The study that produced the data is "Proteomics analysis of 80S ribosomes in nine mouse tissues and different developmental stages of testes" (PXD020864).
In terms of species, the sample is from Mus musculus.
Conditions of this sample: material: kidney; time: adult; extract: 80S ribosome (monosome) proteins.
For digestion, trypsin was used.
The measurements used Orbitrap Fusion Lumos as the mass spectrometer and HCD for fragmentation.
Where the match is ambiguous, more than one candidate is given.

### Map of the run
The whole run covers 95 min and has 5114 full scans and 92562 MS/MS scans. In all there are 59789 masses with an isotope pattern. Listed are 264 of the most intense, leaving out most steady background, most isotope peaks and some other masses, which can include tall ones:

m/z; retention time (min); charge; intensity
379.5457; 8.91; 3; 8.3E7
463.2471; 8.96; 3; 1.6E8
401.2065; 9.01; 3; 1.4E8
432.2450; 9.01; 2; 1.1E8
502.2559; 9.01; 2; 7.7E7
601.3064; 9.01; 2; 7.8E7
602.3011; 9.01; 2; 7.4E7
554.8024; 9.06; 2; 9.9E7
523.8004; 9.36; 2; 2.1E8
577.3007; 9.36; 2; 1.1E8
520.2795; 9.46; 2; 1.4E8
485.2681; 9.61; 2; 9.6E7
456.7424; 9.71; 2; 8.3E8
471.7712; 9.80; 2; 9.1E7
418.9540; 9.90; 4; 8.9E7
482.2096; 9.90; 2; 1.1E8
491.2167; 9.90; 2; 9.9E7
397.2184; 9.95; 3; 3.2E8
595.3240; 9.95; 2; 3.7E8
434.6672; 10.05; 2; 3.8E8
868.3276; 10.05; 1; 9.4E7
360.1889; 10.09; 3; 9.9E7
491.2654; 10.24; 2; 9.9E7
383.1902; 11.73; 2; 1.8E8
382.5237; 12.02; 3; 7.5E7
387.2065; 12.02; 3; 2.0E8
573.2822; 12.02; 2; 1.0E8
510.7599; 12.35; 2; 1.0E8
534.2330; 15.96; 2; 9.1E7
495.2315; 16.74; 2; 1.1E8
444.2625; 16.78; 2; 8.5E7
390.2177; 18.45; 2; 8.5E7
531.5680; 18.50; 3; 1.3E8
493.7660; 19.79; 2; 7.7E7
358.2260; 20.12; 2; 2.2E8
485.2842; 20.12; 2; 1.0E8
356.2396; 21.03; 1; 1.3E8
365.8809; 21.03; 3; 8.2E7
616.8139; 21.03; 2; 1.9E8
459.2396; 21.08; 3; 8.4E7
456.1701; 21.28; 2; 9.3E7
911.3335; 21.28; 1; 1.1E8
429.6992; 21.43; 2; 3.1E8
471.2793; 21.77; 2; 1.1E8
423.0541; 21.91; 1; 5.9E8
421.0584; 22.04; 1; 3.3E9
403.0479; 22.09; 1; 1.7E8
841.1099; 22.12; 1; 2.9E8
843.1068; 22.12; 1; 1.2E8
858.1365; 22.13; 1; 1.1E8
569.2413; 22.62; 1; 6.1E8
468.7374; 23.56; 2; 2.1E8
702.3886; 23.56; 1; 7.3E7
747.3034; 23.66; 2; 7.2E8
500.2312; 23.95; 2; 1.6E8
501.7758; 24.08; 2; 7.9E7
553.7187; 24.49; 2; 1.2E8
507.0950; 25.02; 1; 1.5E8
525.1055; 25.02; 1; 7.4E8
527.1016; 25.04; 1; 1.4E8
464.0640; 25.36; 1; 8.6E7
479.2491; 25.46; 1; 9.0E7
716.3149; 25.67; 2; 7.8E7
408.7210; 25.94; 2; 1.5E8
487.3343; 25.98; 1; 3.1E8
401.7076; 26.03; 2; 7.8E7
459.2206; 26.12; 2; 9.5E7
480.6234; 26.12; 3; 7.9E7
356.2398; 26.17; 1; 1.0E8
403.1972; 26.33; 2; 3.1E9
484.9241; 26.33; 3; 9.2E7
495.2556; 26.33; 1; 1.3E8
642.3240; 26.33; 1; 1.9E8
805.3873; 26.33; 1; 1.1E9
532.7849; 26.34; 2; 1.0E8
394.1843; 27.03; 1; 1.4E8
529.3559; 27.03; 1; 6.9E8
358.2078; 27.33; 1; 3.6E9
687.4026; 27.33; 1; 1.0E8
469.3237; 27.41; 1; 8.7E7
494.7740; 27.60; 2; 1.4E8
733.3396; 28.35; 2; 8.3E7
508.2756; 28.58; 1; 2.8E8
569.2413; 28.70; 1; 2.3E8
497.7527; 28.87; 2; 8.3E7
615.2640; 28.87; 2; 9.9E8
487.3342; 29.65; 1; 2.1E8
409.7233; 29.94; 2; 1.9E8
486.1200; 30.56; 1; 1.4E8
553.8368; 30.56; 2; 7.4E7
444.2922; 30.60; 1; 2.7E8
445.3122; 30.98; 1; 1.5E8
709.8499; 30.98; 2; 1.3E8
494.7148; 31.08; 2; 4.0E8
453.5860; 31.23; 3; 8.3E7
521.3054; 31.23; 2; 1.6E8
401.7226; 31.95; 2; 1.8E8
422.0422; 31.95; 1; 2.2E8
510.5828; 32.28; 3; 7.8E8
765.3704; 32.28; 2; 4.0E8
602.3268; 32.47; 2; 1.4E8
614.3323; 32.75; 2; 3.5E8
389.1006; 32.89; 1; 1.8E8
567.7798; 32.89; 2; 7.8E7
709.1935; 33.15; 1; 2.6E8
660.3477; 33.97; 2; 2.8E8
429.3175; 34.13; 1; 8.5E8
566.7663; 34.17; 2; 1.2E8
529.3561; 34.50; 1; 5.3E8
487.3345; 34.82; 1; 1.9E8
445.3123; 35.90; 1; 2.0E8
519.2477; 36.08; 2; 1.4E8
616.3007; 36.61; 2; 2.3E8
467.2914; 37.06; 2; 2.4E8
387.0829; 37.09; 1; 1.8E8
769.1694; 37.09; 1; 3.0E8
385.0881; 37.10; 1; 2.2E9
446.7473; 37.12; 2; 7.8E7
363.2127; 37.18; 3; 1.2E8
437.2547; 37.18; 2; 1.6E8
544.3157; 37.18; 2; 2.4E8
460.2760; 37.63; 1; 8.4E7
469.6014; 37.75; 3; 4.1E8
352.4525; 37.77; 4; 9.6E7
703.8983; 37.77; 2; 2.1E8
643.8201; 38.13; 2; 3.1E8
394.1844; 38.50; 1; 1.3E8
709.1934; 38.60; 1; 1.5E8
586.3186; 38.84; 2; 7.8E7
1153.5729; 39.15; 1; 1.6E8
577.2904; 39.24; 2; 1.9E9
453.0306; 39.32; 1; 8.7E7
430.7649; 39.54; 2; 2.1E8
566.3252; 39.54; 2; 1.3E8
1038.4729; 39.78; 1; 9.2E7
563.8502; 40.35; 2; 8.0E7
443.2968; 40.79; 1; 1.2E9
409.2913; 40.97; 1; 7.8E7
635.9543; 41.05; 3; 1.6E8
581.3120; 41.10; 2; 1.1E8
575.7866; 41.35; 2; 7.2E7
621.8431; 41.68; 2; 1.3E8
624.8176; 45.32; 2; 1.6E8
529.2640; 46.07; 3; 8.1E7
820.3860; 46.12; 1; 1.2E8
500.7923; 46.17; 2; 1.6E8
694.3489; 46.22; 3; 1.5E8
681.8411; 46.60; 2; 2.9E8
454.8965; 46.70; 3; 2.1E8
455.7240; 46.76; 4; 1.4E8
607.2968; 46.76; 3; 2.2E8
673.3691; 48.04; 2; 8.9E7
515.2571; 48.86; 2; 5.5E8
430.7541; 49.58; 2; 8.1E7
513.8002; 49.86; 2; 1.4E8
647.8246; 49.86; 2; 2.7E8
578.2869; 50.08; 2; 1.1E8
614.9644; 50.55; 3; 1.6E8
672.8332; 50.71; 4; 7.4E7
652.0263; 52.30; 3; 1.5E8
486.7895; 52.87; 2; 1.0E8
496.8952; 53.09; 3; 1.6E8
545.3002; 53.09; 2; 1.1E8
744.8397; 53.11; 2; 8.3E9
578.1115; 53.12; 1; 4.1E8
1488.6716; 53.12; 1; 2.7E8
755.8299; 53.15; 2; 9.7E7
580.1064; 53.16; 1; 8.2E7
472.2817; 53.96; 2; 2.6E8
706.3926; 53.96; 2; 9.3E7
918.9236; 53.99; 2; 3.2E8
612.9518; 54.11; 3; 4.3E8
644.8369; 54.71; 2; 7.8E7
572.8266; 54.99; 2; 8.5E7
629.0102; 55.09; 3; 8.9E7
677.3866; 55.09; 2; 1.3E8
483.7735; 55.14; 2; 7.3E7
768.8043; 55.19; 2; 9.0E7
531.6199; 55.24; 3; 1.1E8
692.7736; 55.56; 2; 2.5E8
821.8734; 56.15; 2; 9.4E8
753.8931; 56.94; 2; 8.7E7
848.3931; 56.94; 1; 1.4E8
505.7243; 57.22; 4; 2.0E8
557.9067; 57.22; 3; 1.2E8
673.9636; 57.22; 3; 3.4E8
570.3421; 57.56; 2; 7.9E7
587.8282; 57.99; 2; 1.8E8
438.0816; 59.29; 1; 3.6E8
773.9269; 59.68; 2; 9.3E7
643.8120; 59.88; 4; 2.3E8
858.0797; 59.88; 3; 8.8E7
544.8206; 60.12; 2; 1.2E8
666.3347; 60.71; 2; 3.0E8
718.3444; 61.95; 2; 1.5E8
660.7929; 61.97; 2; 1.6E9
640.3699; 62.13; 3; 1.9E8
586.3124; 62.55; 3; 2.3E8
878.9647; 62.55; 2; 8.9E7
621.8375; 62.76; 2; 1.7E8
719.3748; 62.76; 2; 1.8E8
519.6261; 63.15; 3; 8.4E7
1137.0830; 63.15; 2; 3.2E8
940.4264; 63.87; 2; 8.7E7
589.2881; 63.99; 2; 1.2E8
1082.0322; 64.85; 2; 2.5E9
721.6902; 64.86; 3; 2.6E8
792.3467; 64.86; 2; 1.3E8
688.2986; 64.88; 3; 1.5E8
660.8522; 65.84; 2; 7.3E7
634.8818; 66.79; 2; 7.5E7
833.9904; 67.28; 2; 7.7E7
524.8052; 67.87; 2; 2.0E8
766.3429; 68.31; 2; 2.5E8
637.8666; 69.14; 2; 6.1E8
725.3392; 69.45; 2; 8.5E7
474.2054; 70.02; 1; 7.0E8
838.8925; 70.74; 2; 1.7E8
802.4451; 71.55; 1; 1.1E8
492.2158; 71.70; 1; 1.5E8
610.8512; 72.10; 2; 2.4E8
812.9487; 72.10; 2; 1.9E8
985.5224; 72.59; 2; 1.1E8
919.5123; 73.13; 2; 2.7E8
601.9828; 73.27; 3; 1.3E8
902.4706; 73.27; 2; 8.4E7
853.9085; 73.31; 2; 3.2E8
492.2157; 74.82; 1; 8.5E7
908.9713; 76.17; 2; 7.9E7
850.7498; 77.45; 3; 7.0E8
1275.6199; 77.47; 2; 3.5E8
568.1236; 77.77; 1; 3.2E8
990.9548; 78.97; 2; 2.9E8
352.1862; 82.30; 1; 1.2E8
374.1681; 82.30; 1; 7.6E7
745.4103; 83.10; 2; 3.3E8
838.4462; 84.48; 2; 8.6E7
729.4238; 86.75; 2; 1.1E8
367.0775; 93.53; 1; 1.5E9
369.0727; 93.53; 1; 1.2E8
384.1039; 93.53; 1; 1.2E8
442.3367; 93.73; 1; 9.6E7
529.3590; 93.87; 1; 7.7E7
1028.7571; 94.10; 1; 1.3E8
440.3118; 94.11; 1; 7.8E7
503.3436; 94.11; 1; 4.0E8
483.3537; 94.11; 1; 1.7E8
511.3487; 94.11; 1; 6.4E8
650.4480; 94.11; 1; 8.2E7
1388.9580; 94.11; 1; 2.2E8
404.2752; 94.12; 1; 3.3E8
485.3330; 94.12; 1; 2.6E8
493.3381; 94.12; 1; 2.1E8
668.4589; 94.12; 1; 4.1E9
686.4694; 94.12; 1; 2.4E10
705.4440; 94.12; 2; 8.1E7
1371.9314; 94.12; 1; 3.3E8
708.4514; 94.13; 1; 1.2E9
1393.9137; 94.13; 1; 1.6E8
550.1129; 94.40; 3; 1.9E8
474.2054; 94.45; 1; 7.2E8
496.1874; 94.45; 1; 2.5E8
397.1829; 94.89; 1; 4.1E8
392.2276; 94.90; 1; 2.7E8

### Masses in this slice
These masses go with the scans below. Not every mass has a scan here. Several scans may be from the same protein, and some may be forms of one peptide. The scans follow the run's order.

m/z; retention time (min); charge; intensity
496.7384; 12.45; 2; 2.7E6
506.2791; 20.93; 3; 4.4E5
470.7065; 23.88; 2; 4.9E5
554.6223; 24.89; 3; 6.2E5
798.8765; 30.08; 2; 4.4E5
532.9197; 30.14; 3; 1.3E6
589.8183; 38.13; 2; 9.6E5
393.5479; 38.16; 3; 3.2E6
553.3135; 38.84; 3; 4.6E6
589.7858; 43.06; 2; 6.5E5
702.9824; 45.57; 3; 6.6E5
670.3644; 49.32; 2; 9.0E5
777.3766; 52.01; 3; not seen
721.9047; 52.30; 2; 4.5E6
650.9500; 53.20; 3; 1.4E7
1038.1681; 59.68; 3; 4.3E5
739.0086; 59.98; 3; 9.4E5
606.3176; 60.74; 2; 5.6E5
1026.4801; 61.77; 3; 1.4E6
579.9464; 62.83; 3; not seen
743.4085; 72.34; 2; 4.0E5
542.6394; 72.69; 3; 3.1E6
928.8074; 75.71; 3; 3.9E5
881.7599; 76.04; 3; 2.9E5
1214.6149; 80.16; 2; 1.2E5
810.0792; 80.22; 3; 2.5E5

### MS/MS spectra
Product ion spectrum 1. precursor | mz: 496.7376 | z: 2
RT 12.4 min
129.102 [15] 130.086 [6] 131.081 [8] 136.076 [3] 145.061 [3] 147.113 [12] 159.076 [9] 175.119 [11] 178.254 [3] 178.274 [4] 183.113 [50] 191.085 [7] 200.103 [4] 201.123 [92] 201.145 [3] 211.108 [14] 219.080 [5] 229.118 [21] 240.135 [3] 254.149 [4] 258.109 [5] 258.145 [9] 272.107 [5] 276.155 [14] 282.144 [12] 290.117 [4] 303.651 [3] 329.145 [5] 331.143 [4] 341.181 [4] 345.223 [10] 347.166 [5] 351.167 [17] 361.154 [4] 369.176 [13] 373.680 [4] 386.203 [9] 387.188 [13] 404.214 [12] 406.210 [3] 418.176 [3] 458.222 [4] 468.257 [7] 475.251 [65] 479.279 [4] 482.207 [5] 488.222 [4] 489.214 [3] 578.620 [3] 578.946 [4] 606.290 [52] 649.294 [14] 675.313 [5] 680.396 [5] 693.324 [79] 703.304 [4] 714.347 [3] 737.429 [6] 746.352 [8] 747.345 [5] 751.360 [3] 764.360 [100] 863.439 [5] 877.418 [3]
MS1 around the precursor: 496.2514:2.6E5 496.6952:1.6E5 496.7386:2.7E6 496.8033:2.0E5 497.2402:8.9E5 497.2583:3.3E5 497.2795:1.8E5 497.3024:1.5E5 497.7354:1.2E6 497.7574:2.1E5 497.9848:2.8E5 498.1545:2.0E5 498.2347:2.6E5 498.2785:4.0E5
Explained peaks:
147.113	y1 +K
276.155	y2 +E
404.214	y3 +Q
475.251	y4 +A
606.290	y5 +M
303.651	y5^2+
693.324	y6 +S
347.166	y6^2+
764.360	y7 +A
229.118	b2 +EV
387.188	b4 +AS
129.102	y1-H2O
130.086	y1-NH3
258.145	y2-H2O
386.203	y3-H2O
458.222	y4-NH3
675.313	y6-H2O
746.352	y7-H2O
373.680	y7-H2O^2+
211.108	b2-H2O
282.144	b3-H2O
369.176	b4-H2O
201.123	a2
488.222	parent-NH3^2+
131.081	int. AS-CO
159.076	int. AS
191.085	int. SM-CO
200.103	int. AQ
219.080	int. SM
258.109	int. QE
272.107	int. ASM-H2O
290.117	int. ASM
329.145	int. AQE
331.143	int. MAQ
361.154	int. ASMA
418.176	int. SMAQ
Peptide: EVASMAQEK
Confidence: 99%
Also possible: none found
From: 2-oxoisovalerate dehydrogenase subunit beta, mitochondrial (Bckdhb, Q6P3A8)

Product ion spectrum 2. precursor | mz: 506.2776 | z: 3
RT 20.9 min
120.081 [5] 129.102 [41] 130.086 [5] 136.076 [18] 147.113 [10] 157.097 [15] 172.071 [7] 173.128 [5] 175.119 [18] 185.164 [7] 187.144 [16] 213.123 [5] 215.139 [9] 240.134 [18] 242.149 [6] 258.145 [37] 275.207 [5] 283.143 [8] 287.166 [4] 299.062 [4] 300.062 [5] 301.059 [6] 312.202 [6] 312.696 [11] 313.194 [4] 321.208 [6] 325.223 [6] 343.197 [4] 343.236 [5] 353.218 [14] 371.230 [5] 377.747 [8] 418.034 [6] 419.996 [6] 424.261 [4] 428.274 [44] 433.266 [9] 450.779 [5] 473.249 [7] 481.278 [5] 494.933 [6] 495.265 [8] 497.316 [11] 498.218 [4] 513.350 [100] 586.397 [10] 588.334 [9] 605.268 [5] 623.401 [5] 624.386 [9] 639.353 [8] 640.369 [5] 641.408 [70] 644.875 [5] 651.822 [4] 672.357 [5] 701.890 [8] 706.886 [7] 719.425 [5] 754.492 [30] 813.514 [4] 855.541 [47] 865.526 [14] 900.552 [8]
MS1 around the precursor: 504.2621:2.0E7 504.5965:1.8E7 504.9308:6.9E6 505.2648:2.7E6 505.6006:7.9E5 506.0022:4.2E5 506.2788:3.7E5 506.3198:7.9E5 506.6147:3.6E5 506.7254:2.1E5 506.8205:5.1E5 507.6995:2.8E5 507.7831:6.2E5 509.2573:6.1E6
Explained peaks:
147.113	y1 +K
275.207	y2 +K
865.526	y7
433.266	y7^2+
588.334	y9^2+ +YF
644.875	y10^2+ +L
701.890	y12^2+ +GG
172.071	b2 +NG
129.102	y1-H2O
130.086	y1-NH3
424.261	y7-H2O^2+
120.081	imm(F)
136.076	imm(Y)
Peptide: NGGLYFPKDHLKK
Confidence: 90%
Also possible: none found
From: Glycine amidinotransferase, mitochondrial (Gatm, Q9D964)

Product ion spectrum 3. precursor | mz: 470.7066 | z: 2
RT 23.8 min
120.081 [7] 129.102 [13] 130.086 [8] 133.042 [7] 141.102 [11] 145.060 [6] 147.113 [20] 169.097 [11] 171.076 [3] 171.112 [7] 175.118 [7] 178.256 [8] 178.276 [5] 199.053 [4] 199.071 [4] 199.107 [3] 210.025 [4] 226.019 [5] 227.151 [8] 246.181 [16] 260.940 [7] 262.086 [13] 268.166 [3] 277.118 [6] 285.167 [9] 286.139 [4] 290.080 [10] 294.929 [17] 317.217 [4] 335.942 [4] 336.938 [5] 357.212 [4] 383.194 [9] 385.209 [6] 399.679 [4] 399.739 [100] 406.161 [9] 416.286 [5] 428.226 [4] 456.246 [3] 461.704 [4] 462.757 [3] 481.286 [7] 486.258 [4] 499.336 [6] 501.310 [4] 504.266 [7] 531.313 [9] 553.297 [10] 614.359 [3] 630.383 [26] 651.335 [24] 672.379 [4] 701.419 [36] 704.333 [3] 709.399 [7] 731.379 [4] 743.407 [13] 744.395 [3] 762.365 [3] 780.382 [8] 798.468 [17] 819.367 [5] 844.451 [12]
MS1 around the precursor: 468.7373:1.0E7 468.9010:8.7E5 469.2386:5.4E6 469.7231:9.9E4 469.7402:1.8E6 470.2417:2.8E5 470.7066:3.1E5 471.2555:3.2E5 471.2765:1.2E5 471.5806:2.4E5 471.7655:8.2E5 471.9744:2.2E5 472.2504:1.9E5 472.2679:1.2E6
Explained peaks:
147.113	y1 +K
246.181	y2 +V
504.266	y4 +EE
651.335	y5 +F
780.382	y6 +E
290.080	b2 +C[Carbamidomethyl]E
129.102	y1-H2O
130.086	y1-NH3
357.212	y3-H2O
486.258	y4-H2O
762.365	y6-H2O
133.042	a1
262.086	a2
461.704	parent-H2O^2+
406.161	int. EFE
120.081	imm(F)
Peptide: C[Carbamidomethyl]EFEEVK
Confidence: 99%
Also possible: none found
From: Large ribosomal subunit protein uL16m (Mrpl16, Q99N93)

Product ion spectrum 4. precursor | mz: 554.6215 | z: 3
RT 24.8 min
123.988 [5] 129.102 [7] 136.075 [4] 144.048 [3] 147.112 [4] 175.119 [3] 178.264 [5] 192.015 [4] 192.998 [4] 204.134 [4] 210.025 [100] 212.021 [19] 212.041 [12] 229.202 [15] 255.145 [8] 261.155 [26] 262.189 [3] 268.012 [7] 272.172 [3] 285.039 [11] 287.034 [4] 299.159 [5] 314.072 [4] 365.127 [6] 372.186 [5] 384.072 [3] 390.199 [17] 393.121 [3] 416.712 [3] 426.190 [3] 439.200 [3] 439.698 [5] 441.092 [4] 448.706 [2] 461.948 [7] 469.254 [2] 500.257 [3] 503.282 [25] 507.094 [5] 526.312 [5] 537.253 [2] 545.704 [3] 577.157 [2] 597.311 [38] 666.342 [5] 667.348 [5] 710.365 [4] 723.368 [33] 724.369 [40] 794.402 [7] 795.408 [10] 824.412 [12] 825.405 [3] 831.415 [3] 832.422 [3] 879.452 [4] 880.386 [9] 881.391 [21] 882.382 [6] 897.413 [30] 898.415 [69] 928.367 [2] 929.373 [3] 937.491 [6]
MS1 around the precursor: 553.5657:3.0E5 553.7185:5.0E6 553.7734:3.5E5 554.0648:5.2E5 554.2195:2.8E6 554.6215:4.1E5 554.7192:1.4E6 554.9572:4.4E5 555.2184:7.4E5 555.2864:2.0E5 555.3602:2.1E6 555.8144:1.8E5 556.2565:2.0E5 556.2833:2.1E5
Explained peaks:
175.119	y1 +R
500.257	y4 +SHT
597.311	y5 +P
299.159	y5^2+
667.348	y11^2+
724.369	y12^2+ +N
710.365	b6
824.412	b7 +N
937.491	b8 +L
469.254	b8^2+
Peptide: LTNHMINLQPSHTR
Confidence: 99%
Also possible: none found
From: NADH-ubiquinone oxidoreductase chain 4 (Mtnd4, P03911)

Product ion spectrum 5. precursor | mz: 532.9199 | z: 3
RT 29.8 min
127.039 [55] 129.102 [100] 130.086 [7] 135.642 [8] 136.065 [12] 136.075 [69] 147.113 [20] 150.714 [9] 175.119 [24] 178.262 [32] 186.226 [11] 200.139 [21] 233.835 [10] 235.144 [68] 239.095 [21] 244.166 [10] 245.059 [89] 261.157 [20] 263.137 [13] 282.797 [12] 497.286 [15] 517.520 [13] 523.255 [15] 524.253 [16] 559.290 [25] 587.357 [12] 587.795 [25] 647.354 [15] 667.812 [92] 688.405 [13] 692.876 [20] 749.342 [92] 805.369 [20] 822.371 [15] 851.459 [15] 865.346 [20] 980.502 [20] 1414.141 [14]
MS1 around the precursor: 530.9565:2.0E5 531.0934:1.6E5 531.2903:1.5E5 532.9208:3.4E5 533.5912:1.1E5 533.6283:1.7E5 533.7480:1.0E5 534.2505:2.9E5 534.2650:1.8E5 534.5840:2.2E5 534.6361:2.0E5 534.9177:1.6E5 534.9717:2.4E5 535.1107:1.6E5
Explained peaks:
147.113	y1 +K
587.357	y5
688.405	y6 +T
851.459	y7 +Y
980.502	y8 +E
559.290	y9^2+ +H
587.795	y10^2+ +G
667.812	y11^2+ +C[Carbamidomethyl]
749.342	y12^2+ +Y
263.137	b2 +VY
129.102	y1-H2O
130.086	y1-NH3
235.144	a2
136.075	imm(Y)
Peptide: VYC[Carbamidomethyl]GHEYTVNNLK
Confidence: 99%
Also possible: none found
From: Hydroxyacylglutathione hydrolase, mitochondrial (Hagh, Q99KB8)

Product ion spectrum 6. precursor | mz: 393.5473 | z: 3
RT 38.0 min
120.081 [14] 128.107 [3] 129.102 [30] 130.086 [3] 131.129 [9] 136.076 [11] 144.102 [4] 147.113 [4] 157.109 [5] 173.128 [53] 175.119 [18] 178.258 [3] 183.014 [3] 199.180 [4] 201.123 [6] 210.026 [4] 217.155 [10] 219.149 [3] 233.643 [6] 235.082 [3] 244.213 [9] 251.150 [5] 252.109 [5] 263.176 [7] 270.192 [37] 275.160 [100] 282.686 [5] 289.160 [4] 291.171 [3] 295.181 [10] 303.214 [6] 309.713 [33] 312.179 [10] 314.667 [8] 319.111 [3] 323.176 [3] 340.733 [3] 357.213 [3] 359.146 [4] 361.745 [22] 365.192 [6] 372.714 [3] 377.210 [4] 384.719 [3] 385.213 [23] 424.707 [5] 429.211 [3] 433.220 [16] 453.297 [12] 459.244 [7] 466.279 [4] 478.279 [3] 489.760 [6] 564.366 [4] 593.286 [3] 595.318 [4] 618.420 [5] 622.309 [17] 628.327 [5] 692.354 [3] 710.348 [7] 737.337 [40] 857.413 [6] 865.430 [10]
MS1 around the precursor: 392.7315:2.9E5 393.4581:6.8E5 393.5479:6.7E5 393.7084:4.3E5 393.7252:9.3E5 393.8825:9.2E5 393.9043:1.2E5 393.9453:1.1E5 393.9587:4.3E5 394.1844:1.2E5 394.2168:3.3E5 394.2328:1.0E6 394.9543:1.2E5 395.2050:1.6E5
Explained peaks:
175.119	y1 +R
312.179	y2 +H
459.244	y3 +F
622.309	y4 +Y
737.337	y5 +D
865.430	y6 +K
433.220	y6^2+
489.760	y7^2+ +I
201.123	b2 +SI
157.109	y1-H2O
424.707	y6-NH3^2+
173.128	a2
357.213	int. IKD
120.081	imm(F)
136.076	imm(Y)
Peptide: SIIKDYFHR
Confidence: 99%
Also possible: none found
From: Glycine amidinotransferase, mitochondrial (Gatm, Q9D964)

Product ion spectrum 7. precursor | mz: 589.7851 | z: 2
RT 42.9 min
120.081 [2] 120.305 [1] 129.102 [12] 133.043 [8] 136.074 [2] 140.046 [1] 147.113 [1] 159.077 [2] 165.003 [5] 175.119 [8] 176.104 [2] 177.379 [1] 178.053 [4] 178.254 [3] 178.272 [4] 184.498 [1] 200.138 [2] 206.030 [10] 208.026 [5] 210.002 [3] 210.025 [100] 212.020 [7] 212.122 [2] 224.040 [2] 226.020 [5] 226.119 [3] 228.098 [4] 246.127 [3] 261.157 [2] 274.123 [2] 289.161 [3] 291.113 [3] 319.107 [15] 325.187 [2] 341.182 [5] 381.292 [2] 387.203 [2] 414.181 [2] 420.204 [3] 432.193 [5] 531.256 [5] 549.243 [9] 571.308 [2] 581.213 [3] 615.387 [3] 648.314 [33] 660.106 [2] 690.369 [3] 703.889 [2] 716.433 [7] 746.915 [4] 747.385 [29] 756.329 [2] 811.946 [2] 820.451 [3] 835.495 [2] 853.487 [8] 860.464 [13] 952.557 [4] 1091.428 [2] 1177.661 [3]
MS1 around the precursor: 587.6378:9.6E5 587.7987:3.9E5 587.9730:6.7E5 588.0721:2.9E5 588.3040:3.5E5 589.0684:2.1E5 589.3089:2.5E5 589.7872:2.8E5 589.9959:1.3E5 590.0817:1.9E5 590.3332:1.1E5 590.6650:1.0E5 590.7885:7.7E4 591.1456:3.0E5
Explained peaks:
175.119	y1 +R
289.161	y3 +GG
420.204	y4 +M
549.243	y5 +E
648.314	y6 +V
747.385	y7 +V
860.464	y8 +L
159.077	b2 +TG
319.107	b3 +C[Carbamidomethyl]
432.193	b4 +L
531.256	b5 +V
414.181	b4-H2O
291.113	a3
133.043	imm(C(cam))
Peptide: TGC[Carbamidomethyl]LVVEMGGR
Confidence: 99%
Also possible: none found
From: Large ribosomal subunit protein uL16m (Mrpl16, Q99N93)

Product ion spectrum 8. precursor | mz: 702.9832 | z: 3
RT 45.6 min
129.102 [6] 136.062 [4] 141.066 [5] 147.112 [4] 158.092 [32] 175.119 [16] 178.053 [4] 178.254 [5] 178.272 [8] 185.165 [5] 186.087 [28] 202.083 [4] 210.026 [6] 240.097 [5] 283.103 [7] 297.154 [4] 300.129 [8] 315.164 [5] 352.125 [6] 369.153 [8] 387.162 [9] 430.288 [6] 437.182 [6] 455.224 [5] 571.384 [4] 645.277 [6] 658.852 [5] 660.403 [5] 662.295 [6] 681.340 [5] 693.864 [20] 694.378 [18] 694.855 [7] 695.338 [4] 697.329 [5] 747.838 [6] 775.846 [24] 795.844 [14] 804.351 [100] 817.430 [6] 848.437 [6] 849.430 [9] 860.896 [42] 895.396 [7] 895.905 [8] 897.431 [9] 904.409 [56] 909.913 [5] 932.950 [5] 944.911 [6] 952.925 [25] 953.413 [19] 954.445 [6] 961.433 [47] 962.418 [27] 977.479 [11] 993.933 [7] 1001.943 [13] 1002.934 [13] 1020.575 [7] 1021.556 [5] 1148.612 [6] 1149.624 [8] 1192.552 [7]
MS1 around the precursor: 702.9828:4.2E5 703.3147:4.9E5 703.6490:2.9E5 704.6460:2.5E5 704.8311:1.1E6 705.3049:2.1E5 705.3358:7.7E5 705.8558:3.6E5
Explained peaks:
175.119	y1 +R
430.288	y3 +VR
775.846	y12^2+
804.351	y13^2+ +G
860.896	y14^2+ +L
904.409	y15^2+ +S
961.433	y16^2+ +N
186.087	b2 +NA
300.129	b3 +N
387.162	b4 +S
795.844	y13-NH3^2+
895.396	y15-H2O^2+
895.905	y15-NH3^2+
952.925	y16-NH3^2+
283.103	b3-NH3
369.153	b4-H2O
158.092	a2
202.083	int. NS
297.154	int. NSL-H2O
315.164	int. NSL
Peptide: NANSLGGGFHC[Carbamidomethyl]WTC[Carbamidomethyl]DVRR
Confidence: 90%
Also possible: none found
From: Glycine amidinotransferase, mitochondrial (Gatm, Q9D964)

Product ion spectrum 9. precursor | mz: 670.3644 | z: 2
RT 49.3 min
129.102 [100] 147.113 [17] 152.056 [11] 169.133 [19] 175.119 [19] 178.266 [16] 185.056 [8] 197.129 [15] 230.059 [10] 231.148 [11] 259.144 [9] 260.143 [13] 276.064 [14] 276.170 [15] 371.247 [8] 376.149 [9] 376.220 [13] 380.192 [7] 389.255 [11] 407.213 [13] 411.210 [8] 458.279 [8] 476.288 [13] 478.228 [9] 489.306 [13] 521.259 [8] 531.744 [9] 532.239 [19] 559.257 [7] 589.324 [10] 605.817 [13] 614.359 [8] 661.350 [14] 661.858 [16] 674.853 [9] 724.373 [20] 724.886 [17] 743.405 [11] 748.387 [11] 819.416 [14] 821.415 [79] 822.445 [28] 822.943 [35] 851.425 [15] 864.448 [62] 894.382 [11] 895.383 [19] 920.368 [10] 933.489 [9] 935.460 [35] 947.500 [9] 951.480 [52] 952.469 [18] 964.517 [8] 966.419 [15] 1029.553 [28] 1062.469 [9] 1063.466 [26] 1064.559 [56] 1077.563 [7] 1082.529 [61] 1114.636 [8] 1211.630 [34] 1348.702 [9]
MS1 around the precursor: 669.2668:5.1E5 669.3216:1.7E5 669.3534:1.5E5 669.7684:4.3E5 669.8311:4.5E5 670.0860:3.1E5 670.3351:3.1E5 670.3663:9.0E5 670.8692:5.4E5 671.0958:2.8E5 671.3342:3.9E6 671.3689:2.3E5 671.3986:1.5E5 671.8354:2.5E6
Explained peaks:
147.113	y1 +K
376.220	y3 +TQ
489.306	y4 +L
864.448	y7 +PYD
951.480	y8 +S
1064.559	y9 +L
1211.630	y10 +F
276.170	b2 +KF
389.255	b3 +L
476.288	b4 +S
851.425	b7 +PYD
964.517	b8 +L
129.102	y1-H2O
259.144	b2-NH3
371.247	b3-H2O
458.279	b4-H2O
661.858	parent-NH3^2+
376.149	int. PYD
Peptide: KFLSPYDLTQK
Confidence: 99%
Also possible: none found
From: Large ribosomal subunit protein uL16m (Mrpl16, Q99N93)
Probable second peptide in the scan: MKFNPFVTSDR [z=2] - y1 175.119, b2 260.143, b3 407.213, y4 478.228, y7 821.415, y8 935.460, y9 1082.529

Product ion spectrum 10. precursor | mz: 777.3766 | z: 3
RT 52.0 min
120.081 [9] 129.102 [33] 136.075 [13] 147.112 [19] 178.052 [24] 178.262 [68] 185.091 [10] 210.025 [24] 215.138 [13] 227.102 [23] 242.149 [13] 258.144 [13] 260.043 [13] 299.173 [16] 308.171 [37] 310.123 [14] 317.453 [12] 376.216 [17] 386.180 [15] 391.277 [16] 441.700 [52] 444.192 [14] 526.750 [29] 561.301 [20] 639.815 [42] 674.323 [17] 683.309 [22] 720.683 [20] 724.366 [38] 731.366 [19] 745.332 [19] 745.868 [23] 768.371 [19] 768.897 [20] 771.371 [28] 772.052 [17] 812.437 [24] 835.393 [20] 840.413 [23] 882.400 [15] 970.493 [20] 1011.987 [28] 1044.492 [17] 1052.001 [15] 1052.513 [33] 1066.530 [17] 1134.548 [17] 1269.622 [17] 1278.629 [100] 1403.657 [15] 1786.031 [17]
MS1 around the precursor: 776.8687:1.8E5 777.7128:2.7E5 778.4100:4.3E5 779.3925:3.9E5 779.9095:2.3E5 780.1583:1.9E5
Explained peaks:
147.112	y1 +K
376.216	y3 +TQ
561.301	y5 +GQ
724.366	y6 +Y
1278.629	y11
639.815	y11^2+
745.868	y13^2+ +PD
1011.987	y17^2+
308.171	b3 +VAH
840.413	b7
1052.513	b9 +PD
526.750	b9^2+
683.309	b12^2+ +PES
129.102	y1-H2O
258.144	y2-NH3
835.393	y7-NH3
771.371	parent-H2O^3+
227.102	int. PE
242.149	int. LQ
386.180	int. HFT
120.081	imm(F)
136.075	imm(Y)
Peptide: VAHFTFHPDPESLQYGQTQK
Confidence: 90%
Also possible: none found
From: 2-oxoisovalerate dehydrogenase subunit beta, mitochondrial (Bckdhb, Q6P3A8)

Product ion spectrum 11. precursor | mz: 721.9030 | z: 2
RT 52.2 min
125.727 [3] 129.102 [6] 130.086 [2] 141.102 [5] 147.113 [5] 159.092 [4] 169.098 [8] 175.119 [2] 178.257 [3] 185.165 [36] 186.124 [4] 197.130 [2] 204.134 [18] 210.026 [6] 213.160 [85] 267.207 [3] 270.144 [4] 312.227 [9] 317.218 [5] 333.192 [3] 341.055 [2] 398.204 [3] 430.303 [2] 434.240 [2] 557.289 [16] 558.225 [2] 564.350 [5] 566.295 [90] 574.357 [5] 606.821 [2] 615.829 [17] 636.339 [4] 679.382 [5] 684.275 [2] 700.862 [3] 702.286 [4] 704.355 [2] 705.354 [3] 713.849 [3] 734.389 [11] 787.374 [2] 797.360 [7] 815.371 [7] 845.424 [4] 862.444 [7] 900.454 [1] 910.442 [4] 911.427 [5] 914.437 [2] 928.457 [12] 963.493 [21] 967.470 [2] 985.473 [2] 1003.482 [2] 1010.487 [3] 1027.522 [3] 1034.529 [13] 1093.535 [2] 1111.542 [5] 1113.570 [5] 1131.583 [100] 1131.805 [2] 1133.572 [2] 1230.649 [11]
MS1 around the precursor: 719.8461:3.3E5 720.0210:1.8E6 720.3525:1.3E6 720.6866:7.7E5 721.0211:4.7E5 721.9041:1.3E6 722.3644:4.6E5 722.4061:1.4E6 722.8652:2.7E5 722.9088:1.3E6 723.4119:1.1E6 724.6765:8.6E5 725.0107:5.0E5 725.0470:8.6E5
Explained peaks:
147.113	y1 +K
204.134	y2 +G
317.218	y3 +I
430.303	y4 +L
574.357	y6 +GS
734.389	y7 +C[Carbamidomethyl]
862.444	y8 +Q
963.493	y9 +T
1034.529	y10 +A
1131.583	y11 +P
566.295	y11^2+
1230.649	y12 +V
615.829	y12^2+
213.160	b2 +LV
312.227	b3 +V
129.102	y1-H2O
130.086	y1-NH3
186.124	y2-H2O
845.424	y8-NH3
1113.570	y11-H2O
557.289	y11-H2O^2+
606.821	y12-H2O^2+
185.165	a2
141.102	int. PA-CO
169.098	int. PA
197.130	int. VP
270.144	int. PAT
398.204	int. PATQ
Peptide: LVVPATQC[Carbamidomethyl]GSLIGK
Confidence: 99%
Also possible: none found
From: Poly(rC)-binding protein 1 (Pcbp1, P60335)

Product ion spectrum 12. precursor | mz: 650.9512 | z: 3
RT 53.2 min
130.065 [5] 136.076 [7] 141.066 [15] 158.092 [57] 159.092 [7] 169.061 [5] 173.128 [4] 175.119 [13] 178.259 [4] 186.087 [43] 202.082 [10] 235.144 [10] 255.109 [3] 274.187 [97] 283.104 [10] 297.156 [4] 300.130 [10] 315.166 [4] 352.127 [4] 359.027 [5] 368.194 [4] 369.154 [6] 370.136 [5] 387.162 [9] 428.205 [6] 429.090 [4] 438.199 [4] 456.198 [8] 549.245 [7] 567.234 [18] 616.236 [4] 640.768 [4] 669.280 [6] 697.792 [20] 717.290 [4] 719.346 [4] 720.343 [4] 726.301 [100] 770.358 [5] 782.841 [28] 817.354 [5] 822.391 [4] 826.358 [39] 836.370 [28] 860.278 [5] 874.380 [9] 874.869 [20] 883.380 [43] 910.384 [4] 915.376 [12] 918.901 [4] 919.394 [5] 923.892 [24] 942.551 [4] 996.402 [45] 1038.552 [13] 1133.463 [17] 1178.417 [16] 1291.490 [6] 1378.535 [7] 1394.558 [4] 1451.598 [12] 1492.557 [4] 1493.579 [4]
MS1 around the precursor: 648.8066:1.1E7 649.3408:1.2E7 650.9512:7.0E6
Against scan 8, this peptide measures about 156.10 Da lighter. The peaks in common include scan 8's b2, b3, b4 and y1. Moved by the same mass, divided by the ion's charge: that scan's y3 to 274.187 (y2 here), y12^2+ to 697.792 (y11^2+ here), y13^2+ to 726.301 (y12^2+ here), y14^2+ to 782.841 (y13^2+ here), y15^2+ to 826.358 (y14^2+ here).
Explained peaks:
175.119	y1 +R
274.187	y2 +V
549.245	y4 +C[Carbamidomethyl]D
836.370	y6 +WT
996.402	y7 +C[Carbamidomethyl]
1133.463	y8 +H
567.234	y8^2+
640.768	y9^2+ +F
669.280	y10^2+ +G
697.792	y11^2+ +G
1451.598	y12 +G
726.301	y12^2+
782.841	y13^2+ +L
826.358	y14^2+ +S
883.380	y15^2+ +N
918.901	y16^2+ +A
186.087	b2 +NA
300.130	b3 +N
387.162	b4 +S
717.290	y12-H2O^2+
817.354	y14-H2O^2+
874.380	y15-H2O^2+
874.869	y15-NH3^2+
910.384	y16-NH3^2+
169.061	b2-NH3
283.104	b3-NH3
369.154	b4-H2O
370.136	b4-NH3
158.092	a2
202.082	int. NS
297.156	int. NSL-H2O
315.166	int. NSL
159.092	imm(W)
919.394	y16^2+ iso1
Peptide: NANSLGGGFHC[Carbamidomethyl]WTC[Carbamidomethyl]DVR
Confidence: 99%
Also possible: none found
From: Glycine amidinotransferase, mitochondrial (Gatm, Q9D964)

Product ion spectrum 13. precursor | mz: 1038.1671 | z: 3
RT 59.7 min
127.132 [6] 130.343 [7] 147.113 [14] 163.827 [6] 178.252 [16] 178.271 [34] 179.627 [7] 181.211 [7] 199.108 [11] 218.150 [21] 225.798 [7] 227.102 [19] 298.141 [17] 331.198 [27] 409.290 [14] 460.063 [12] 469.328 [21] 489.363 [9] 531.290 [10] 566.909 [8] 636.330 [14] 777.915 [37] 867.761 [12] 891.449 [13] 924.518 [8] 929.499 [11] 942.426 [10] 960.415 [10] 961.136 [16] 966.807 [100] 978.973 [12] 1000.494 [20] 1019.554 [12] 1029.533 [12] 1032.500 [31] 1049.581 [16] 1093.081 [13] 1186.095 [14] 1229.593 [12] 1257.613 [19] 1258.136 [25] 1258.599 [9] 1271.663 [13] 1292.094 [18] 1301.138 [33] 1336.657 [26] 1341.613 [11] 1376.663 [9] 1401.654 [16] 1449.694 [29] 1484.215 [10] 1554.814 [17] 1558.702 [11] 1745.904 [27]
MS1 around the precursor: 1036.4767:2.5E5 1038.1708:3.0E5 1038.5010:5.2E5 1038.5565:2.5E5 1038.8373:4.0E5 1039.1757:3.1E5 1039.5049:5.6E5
Explained peaks:
147.113	y1 +K
218.150	y2 +A
1271.663	y10
636.330	y10^2+
1554.814	y13 +PSV
777.915	y13^2+
978.973	y17^2+
1257.613	y23^2+
1301.138	y24^2+ +S
1336.657	y25^2+ +A
1449.694	y27^2+ +PE
966.807	y27^3+
1000.494	y28^3+ +T
1558.702	b16
1032.500	parent-NH3^3+
298.141	int. PEA
Peptide: [Acetyl]-ATPEASGSGEKVEGSEPSVTYYRLEEVAK
Confidence: 90%
Also possible: none found
From: Cytochrome b5 type B (Cyb5b, Q9CQX2)

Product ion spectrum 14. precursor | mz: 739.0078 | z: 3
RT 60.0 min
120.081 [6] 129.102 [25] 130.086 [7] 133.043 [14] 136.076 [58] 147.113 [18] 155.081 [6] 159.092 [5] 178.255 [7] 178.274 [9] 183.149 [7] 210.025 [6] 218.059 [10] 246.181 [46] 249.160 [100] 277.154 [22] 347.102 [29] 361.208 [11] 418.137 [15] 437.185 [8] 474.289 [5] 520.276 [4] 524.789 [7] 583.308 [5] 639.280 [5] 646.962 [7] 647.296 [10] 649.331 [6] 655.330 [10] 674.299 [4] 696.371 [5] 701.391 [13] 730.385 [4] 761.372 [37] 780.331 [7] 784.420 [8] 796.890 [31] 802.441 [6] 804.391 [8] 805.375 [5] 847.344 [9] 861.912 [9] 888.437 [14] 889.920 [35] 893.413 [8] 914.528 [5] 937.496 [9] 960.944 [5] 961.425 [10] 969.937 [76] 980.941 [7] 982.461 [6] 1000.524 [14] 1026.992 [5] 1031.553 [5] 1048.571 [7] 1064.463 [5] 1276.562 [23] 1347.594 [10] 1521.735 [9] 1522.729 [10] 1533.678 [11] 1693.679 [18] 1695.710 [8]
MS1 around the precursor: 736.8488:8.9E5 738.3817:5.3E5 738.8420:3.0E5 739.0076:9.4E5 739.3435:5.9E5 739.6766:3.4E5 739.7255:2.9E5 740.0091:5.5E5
Explained peaks:
147.113	y1 +K
246.181	y2 +V
361.208	y3 +D
474.289	y4 +L
1031.553	y8
655.330	y10^2+ +YD
1521.735	y12 +PD
761.372	y12^2+
796.890	y13^2+ +A
889.920	y15^2+ +GE
969.937	y16^2+ +C[Carbamidomethyl]
646.962	y16^3+
277.154	b2 +YI
437.185	b3 +C[Carbamidomethyl]
129.102	y1-H2O
130.086	y1-NH3
961.425	y16-NH3^2+
249.160	a2
218.059	int. C[Carbamidomethyl]G
347.102	int. C[Carbamidomethyl]GE
418.137	int. C[Carbamidomethyl]GEA
133.043	imm(C(cam))
136.076	imm(Y)
159.092	imm(W)
647.296	y16^3+ iso1
1522.729	y12 iso1
Peptide: YIC[Carbamidomethyl]GEAPDYDRSQWLDVK
Confidence: 99%
Also possible: none found
From: Glutathione S-transferase Mu 5 (Gstm5, P48774)

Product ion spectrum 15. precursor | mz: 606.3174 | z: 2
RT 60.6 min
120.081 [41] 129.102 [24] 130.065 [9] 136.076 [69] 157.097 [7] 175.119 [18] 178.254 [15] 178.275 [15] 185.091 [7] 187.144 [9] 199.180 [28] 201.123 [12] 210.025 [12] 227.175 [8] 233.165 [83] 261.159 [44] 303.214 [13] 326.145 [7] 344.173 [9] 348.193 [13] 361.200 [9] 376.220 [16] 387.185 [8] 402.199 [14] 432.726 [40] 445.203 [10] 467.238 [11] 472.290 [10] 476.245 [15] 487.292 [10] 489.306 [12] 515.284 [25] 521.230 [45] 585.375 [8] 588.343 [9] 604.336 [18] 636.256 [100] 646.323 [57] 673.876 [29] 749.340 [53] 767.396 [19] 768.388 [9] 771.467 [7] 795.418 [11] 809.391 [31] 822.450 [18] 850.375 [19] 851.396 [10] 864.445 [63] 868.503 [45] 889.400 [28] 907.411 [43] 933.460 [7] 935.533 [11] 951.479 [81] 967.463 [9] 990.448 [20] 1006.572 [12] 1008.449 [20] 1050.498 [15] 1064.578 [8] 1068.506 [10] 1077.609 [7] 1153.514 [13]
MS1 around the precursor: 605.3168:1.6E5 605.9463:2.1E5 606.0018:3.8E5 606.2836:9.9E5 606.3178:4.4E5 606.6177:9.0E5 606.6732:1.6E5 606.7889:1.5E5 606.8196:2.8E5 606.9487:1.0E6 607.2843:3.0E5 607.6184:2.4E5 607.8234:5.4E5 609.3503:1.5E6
Against scan 9, this peptide measures about 128.09 Da lighter. The peaks in common include that scan's y3, y4, y7, y8 and y9. Shifted by that mass: scan 9's b3 to 261.159 (b2 here), b4 to 348.193 (b3 here).
Explained peaks:
376.220	y3 +TQK
489.306	y4 +L
604.336	y5 +D
767.396	y6 +Y
864.445	y7 +P
432.726	y7^2+
951.479	y8 +S
476.245	y8^2+
1064.578	y9 +L
261.159	b2 +FL
348.193	b3 +S
129.102	y1-H2O
933.460	y8-H2O
467.238	y8-H2O^2+
233.165	a2
120.081	imm(F)
136.076	imm(Y)
Peptide: FLSPYDLTQK
Confidence: 99%
Also possible: none found
From: Large ribosomal subunit protein uL16m (Mrpl16, Q99N93)
Probable second peptide in the scan: KGTDIMYTGTLDC[Carbamidomethyl]WR [z=3] - y1 175.119, y2 361.200, b4 402.199, b5 515.284, y3 521.230, y4 636.256, b6 646.323, y5 749.340, b7 809.391, y7 907.411, b9 967.463, b10 1068.506

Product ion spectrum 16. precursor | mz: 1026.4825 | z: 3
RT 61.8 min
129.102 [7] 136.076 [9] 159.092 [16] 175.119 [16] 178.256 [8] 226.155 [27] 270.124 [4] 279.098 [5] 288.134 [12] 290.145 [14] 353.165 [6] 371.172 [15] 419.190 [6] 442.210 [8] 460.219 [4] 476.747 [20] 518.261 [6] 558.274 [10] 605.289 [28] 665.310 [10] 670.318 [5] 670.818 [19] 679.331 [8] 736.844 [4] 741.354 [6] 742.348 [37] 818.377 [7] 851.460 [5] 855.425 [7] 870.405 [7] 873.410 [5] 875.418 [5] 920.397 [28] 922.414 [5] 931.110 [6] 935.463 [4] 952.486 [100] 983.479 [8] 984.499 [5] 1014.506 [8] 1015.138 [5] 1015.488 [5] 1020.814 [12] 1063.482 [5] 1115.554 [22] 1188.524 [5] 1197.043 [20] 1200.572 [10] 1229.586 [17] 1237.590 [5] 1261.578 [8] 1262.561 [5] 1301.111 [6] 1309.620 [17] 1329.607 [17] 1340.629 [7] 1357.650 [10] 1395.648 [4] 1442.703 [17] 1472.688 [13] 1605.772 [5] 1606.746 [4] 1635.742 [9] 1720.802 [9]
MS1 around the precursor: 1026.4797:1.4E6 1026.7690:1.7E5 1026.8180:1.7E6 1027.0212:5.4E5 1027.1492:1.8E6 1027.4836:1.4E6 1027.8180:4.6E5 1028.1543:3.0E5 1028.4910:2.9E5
Explained peaks:
175.119	y1 +R
290.145	y2 +D
419.190	y3 +E
518.261	y4 +V
605.289	y5 +S
742.348	y6 +H
855.425	y7 +I
952.486	y8 +P
476.747	y8^2+
1115.554	y9 +Y
558.274	y9^2+
1229.586	y10 +N
1357.650	y11 +Q
679.331	y11^2+
1472.688	y12 +D
736.844	y12^2+
1635.742	y13 +Y
818.377	y13^2+
1197.043	y20^2+
1309.620	y22^2+ +PK
1395.648	y24^2+ +TA
288.134	b2 +WT
460.219	b4 +TA
1014.506	b9
1200.572	b11 +AD
1329.607	b12 +E
665.310	b12^2+
1442.703	b13 +L
1605.772	b14 +Y
1720.802	b15 +D
1063.482	b18^2+ +QNY
935.463	y8-NH3
1340.629	y11-NH3
670.318	y11-H2O^2+
670.818	y11-NH3^2+
1188.524	y20-NH3^2+
1301.111	y22-NH3^2+
270.124	b2-H2O
371.172	b3-H2O
442.210	b4-H2O
1020.814	parent-NH3^3+
226.155	int. PK
279.098	int. YD
136.076	imm(Y)
159.092	imm(W)
Peptide: WTTAPKPTMADELYDQNYPIHSVEDR
Confidence: 99%
Also possible: none found
From: Glycine amidinotransferase, mitochondrial (Gatm, Q9D964)

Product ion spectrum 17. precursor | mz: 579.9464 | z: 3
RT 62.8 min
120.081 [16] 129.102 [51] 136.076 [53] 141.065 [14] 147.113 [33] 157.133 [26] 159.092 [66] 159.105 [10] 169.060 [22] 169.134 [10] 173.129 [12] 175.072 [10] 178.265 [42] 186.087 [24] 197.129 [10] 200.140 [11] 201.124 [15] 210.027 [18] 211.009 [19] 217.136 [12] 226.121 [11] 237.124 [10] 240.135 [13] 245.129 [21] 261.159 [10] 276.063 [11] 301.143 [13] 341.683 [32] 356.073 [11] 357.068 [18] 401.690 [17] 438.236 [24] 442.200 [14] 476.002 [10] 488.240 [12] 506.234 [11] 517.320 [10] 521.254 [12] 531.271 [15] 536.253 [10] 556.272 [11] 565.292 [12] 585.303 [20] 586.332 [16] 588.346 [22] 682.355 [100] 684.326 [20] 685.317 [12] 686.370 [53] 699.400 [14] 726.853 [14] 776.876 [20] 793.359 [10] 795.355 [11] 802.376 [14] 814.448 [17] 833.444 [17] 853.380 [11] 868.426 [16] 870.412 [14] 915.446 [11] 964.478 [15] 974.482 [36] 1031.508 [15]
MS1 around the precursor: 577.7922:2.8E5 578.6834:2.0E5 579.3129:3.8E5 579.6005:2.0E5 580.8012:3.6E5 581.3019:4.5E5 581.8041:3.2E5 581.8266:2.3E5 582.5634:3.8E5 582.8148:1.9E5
Explained peaks:
147.113	y1 +K
438.236	y3 +YQ
585.303	y4 +F
682.355	y5 +P
341.683	y5^2+
868.426	y6 +W
1031.508	y7 +Y
776.876	y11^2+
556.272	y12^3+ +N
186.087	b2 +AN
870.412	b7
129.102	y1-H2O
169.060	b2-NH3
853.380	b7-NH3
536.253	int. PFYQ
120.081	imm(F)
136.076	imm(Y)
159.092	imm(W)
Peptide: ANTYEKYWPFYQK
Confidence: 99%
Also possible: none found
From: Glycine amidinotransferase, mitochondrial (Gatm, Q9D964)

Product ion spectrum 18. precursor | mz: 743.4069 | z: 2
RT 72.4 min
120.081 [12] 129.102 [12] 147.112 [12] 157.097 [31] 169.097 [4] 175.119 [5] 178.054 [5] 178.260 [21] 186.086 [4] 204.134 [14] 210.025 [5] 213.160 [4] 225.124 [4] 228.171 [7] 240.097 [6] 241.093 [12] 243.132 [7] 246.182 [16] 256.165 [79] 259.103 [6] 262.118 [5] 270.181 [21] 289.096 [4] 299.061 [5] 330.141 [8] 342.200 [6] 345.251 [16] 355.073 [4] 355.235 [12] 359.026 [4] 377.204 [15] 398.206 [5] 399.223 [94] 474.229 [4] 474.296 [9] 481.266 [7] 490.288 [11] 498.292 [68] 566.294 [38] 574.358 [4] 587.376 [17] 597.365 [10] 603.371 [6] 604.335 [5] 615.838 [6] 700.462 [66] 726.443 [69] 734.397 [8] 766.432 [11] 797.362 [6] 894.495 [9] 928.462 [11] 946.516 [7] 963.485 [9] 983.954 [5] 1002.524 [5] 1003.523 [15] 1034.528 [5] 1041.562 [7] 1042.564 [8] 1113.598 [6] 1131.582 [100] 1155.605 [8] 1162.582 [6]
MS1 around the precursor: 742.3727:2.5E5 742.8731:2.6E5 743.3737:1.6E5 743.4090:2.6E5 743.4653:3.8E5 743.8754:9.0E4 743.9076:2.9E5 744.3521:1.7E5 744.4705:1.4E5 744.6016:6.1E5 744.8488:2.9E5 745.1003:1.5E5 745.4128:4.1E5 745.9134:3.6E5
Against scan 11, the neutral mass is about 43.01 Da heavier. The peaks in common include scan 11's y1, y2, y6, y9, y10, y11 and y11^2+. Moved by the same mass: that scan's b2 to 256.165, b3 to 355.235.
Explained peaks:
147.112	y1 +K
204.134	y2 +G
574.358	y6
963.485	y9 +TQC[Carbamidomethyl]
1034.528	y10 +A
1131.582	y11 +P
566.294	y11^2+
157.097	b1 +[Carbamyl]-L
256.165	b2 +V
355.235	b3 +V
129.102	a1
228.171	a2
398.206	int. PATQ
Peptide: [Carbamyl]-LVVPATQC[Carbamidomethyl]GSLIGK
Confidence: 85%
Also possible: none found
From: Poly(rC)-binding protein 1 (Pcbp1, P60335)

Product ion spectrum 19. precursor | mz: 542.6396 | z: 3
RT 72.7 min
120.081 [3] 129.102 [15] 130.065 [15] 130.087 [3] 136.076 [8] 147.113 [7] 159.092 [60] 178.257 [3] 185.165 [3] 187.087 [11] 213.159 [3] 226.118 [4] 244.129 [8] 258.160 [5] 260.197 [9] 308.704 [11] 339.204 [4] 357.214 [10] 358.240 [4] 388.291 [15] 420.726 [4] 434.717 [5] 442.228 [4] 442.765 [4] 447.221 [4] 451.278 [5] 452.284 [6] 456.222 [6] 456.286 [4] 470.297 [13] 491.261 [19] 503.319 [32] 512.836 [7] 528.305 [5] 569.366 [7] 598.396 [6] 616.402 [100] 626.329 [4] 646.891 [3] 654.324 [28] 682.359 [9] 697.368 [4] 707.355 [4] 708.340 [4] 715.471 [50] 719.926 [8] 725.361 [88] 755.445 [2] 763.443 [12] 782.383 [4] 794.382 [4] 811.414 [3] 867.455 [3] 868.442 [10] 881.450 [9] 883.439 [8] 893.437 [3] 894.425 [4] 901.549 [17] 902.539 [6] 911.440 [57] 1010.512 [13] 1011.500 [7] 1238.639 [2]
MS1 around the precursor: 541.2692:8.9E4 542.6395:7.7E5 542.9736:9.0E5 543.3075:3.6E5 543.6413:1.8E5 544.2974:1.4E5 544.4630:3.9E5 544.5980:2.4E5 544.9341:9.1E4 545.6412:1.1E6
Explained peaks: none
Peptide: unassigned

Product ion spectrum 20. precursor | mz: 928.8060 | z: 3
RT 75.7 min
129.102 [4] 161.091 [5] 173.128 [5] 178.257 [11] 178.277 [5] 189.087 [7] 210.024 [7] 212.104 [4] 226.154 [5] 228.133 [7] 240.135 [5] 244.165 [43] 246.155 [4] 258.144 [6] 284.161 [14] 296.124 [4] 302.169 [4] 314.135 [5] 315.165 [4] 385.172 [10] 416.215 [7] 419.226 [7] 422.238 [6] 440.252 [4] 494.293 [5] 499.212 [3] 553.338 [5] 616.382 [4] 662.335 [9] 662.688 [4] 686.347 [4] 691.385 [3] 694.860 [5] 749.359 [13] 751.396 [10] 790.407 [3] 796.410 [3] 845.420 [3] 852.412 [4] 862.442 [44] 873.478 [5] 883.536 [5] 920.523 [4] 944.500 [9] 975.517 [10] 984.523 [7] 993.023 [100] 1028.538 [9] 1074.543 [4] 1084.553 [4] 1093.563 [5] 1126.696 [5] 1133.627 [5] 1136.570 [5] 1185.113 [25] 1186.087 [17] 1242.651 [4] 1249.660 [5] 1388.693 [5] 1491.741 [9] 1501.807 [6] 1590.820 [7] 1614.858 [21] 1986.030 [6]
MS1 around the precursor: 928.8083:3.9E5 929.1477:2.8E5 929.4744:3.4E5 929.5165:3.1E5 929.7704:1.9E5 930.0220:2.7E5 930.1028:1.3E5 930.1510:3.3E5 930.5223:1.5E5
Explained peaks:
246.155	y2 +AR
616.382	y5 +LKE
873.478	y7 +QE
1133.627	y9 +FL
1491.741	y12 +NED
1590.820	y13 +V
944.500	y16^2+ +PSI
993.023	y17^2+ +P
1028.538	y18^2+ +A
1136.570	y20^2+ +SE
1185.113	y21^2+ +P
189.087	b2 +TS
302.169	b3 +I
416.215	b4 +N
984.523	y17-NH3^2+
1084.553	y19-NH3^2+
284.161	b3-H2O
161.091	a2
296.124	int. PSE-H2O
314.135	int. PSE
315.165	int. SIN
385.172	int. PSEA
Peptide: TSINPSEAPPSIVNEDFLQELKEAR
Confidence: 99%
Also possible: none found
From: Alkyldihydroxyacetonephosphate synthase, peroxisomal (Agps, Q8C0I1)

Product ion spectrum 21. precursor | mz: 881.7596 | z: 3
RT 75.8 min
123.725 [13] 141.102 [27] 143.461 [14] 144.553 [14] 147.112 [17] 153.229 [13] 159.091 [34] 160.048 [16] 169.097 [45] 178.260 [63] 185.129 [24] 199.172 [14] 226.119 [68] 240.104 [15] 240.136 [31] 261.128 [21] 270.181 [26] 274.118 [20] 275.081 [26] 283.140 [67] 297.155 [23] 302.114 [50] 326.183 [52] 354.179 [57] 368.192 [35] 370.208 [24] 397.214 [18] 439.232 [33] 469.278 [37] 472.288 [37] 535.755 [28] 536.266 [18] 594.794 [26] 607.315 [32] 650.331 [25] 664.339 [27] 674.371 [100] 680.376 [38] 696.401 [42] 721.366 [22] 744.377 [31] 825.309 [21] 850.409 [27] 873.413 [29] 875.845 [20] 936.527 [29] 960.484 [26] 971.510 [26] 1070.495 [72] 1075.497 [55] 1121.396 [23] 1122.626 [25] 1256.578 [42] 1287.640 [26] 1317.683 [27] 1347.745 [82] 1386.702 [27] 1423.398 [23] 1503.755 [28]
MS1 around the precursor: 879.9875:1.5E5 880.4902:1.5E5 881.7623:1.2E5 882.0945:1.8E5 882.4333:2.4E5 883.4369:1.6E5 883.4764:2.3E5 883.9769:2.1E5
Explained peaks:
147.112	y1 +K
1070.495	y9
535.755	y9^2+
1256.578	y10 +W
1075.497	b9
594.794	b10^2+ +I
1287.640	b11 +V
1386.702	b12 +V
159.091	imm(W)
Peptide: EGMFERIPDIVVWPTC[Carbamidomethyl]HDDVVK selected as M+1
Confidence: 80%
Also possible: none found
From: Alkyldihydroxyacetonephosphate synthase, peroxisomal (Agps, Q8C0I1), if the peptide is right

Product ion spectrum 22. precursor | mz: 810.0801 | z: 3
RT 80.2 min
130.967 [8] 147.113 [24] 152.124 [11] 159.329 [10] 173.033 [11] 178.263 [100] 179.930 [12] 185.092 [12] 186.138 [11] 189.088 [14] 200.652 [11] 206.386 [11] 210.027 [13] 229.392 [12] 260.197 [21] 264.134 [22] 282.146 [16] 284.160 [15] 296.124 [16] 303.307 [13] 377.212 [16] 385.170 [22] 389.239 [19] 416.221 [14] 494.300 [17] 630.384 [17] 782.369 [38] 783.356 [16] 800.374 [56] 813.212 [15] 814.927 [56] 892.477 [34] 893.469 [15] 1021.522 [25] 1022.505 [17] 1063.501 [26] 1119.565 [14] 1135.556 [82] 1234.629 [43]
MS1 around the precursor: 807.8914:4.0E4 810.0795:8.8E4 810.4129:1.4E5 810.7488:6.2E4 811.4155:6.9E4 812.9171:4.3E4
Against scan 20, the neutral mass is about 356.18 Da lighter. The peaks in common include scan 20's b2 and b4. Moved by the same mass, divided by the ion's charge: that scan's y5 to 260.197 (y2 here), y12 to 1135.556 (y9 here), y13 to 1234.629 (y10 here), y17^2+ to 814.927 (y14^2+ here).
Explained peaks:
147.113	y1 +K
260.197	y2 +L
389.239	y3 +E
630.384	y5 +LQ
892.477	y7 +DF
1021.522	y8 +E
1135.556	y9 +N
1234.629	y10 +V
814.927	y14^2+
189.088	b2 +TS
416.221	b4 +IN
800.374	b8
284.160	b3-H2O
782.369	b8-H2O
783.356	b8-NH3
1063.501	b11-H2O
185.092	int. PS
264.134	int. PPS-H2O
282.146	int. PPS
385.170	int. PSEA
494.300	int. PPSIV
Peptide: TSINPSEAPPSIVNEDFLQELK
Confidence: 99%
Also possible: none found
From: Alkyldihydroxyacetonephosphate synthase, peroxisomal (Agps, Q8C0I1)

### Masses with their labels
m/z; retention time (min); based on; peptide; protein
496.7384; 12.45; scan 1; EVASMAQEK; Bckdhb
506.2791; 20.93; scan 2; NGGLYFPKDHLKK; Gatm
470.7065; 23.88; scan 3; C[Carbamidomethyl]EFEEVK; Mrpl16
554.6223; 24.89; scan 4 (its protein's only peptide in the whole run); LTNHMINLQPSHTR; Mtnd4 (rests on one peptide)
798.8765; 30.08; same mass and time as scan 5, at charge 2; VYC[Carbamidomethyl]GHEYTVNNLK; Hagh
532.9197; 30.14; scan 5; VYC[Carbamidomethyl]GHEYTVNNLK; Hagh
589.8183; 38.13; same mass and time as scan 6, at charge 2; SIIKDYFHR; Gatm
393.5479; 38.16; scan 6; SIIKDYFHR; Gatm
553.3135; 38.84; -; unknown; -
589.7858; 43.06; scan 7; TGC[Carbamidomethyl]LVVEMGGR; Mrpl16
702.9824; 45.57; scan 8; NANSLGGGFHC[Carbamidomethyl]WTC[Carbamidomethyl]DVRR; Gatm
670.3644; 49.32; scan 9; KFLSPYDLTQK; Mrpl16
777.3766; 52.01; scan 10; VAHFTFHPDPESLQYGQTQK; Bckdhb
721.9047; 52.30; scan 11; LVVPATQC[Carbamidomethyl]GSLIGK; Pcbp1
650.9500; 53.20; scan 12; NANSLGGGFHC[Carbamidomethyl]WTC[Carbamidomethyl]DVR; Gatm
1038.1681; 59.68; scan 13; [Acetyl]-ATPEASGSGEKVEGSEPSVTYYRLEEVAK; Cyb5b
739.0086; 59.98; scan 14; YIC[Carbamidomethyl]GEAPDYDRSQWLDVK; Gstm5
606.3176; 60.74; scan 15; FLSPYDLTQK; Mrpl16
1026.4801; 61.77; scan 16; WTTAPKPTMADELYDQNYPIHSVEDR; Gatm
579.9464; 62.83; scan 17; ANTYEKYWPFYQK; Gatm
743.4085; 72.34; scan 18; [Carbamyl]-LVVPATQC[Carbamidomethyl]GSLIGK; Pcbp1
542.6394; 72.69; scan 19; unknown; -
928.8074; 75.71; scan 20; TSINPSEAPPSIVNEDFLQELKEAR; Agps
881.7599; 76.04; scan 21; EGMFERIPDIVVWPTC[Carbamidomethyl]HDDVVK selected as M+1 (uncertain); Agps, if the peptide is right
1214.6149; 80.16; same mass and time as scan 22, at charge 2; TSINPSEAPPSIVNEDFLQELK; Agps
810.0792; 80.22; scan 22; TSINPSEAPPSIVNEDFLQELK; Agps

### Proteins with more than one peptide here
- Scans 1 and 10: 2 peptides of 2-oxoisovalerate dehydrogenase subunit beta, mitochondrial (Bckdhb, Q6P3A8). These scans cover residues 49-68 and 284-292 of its 390 residues.
- Scans 2, 6, 8, 12, 16 and 17: 6 peptides of Glycine amidinotransferase, mitochondrial (Gatm, Q9D964). These scans cover residues 97-122, 198-206, 210-235 and 397-414 of its 423 residues.
- Scans 3, 7, 9 and 15: 4 peptides of Large ribosomal subunit protein uL16m (Mrpl16, Q99N93). These scans cover residues 156-173 and 228-238 of its 251 residues.
- Scans 20 and 22: 2 peptides of Alkyldihydroxyacetonephosphate synthase, peroxisomal (Agps, Q8C0I1). These scans cover residues 135-159 of its 645 residues. Scan 21 may belong here too.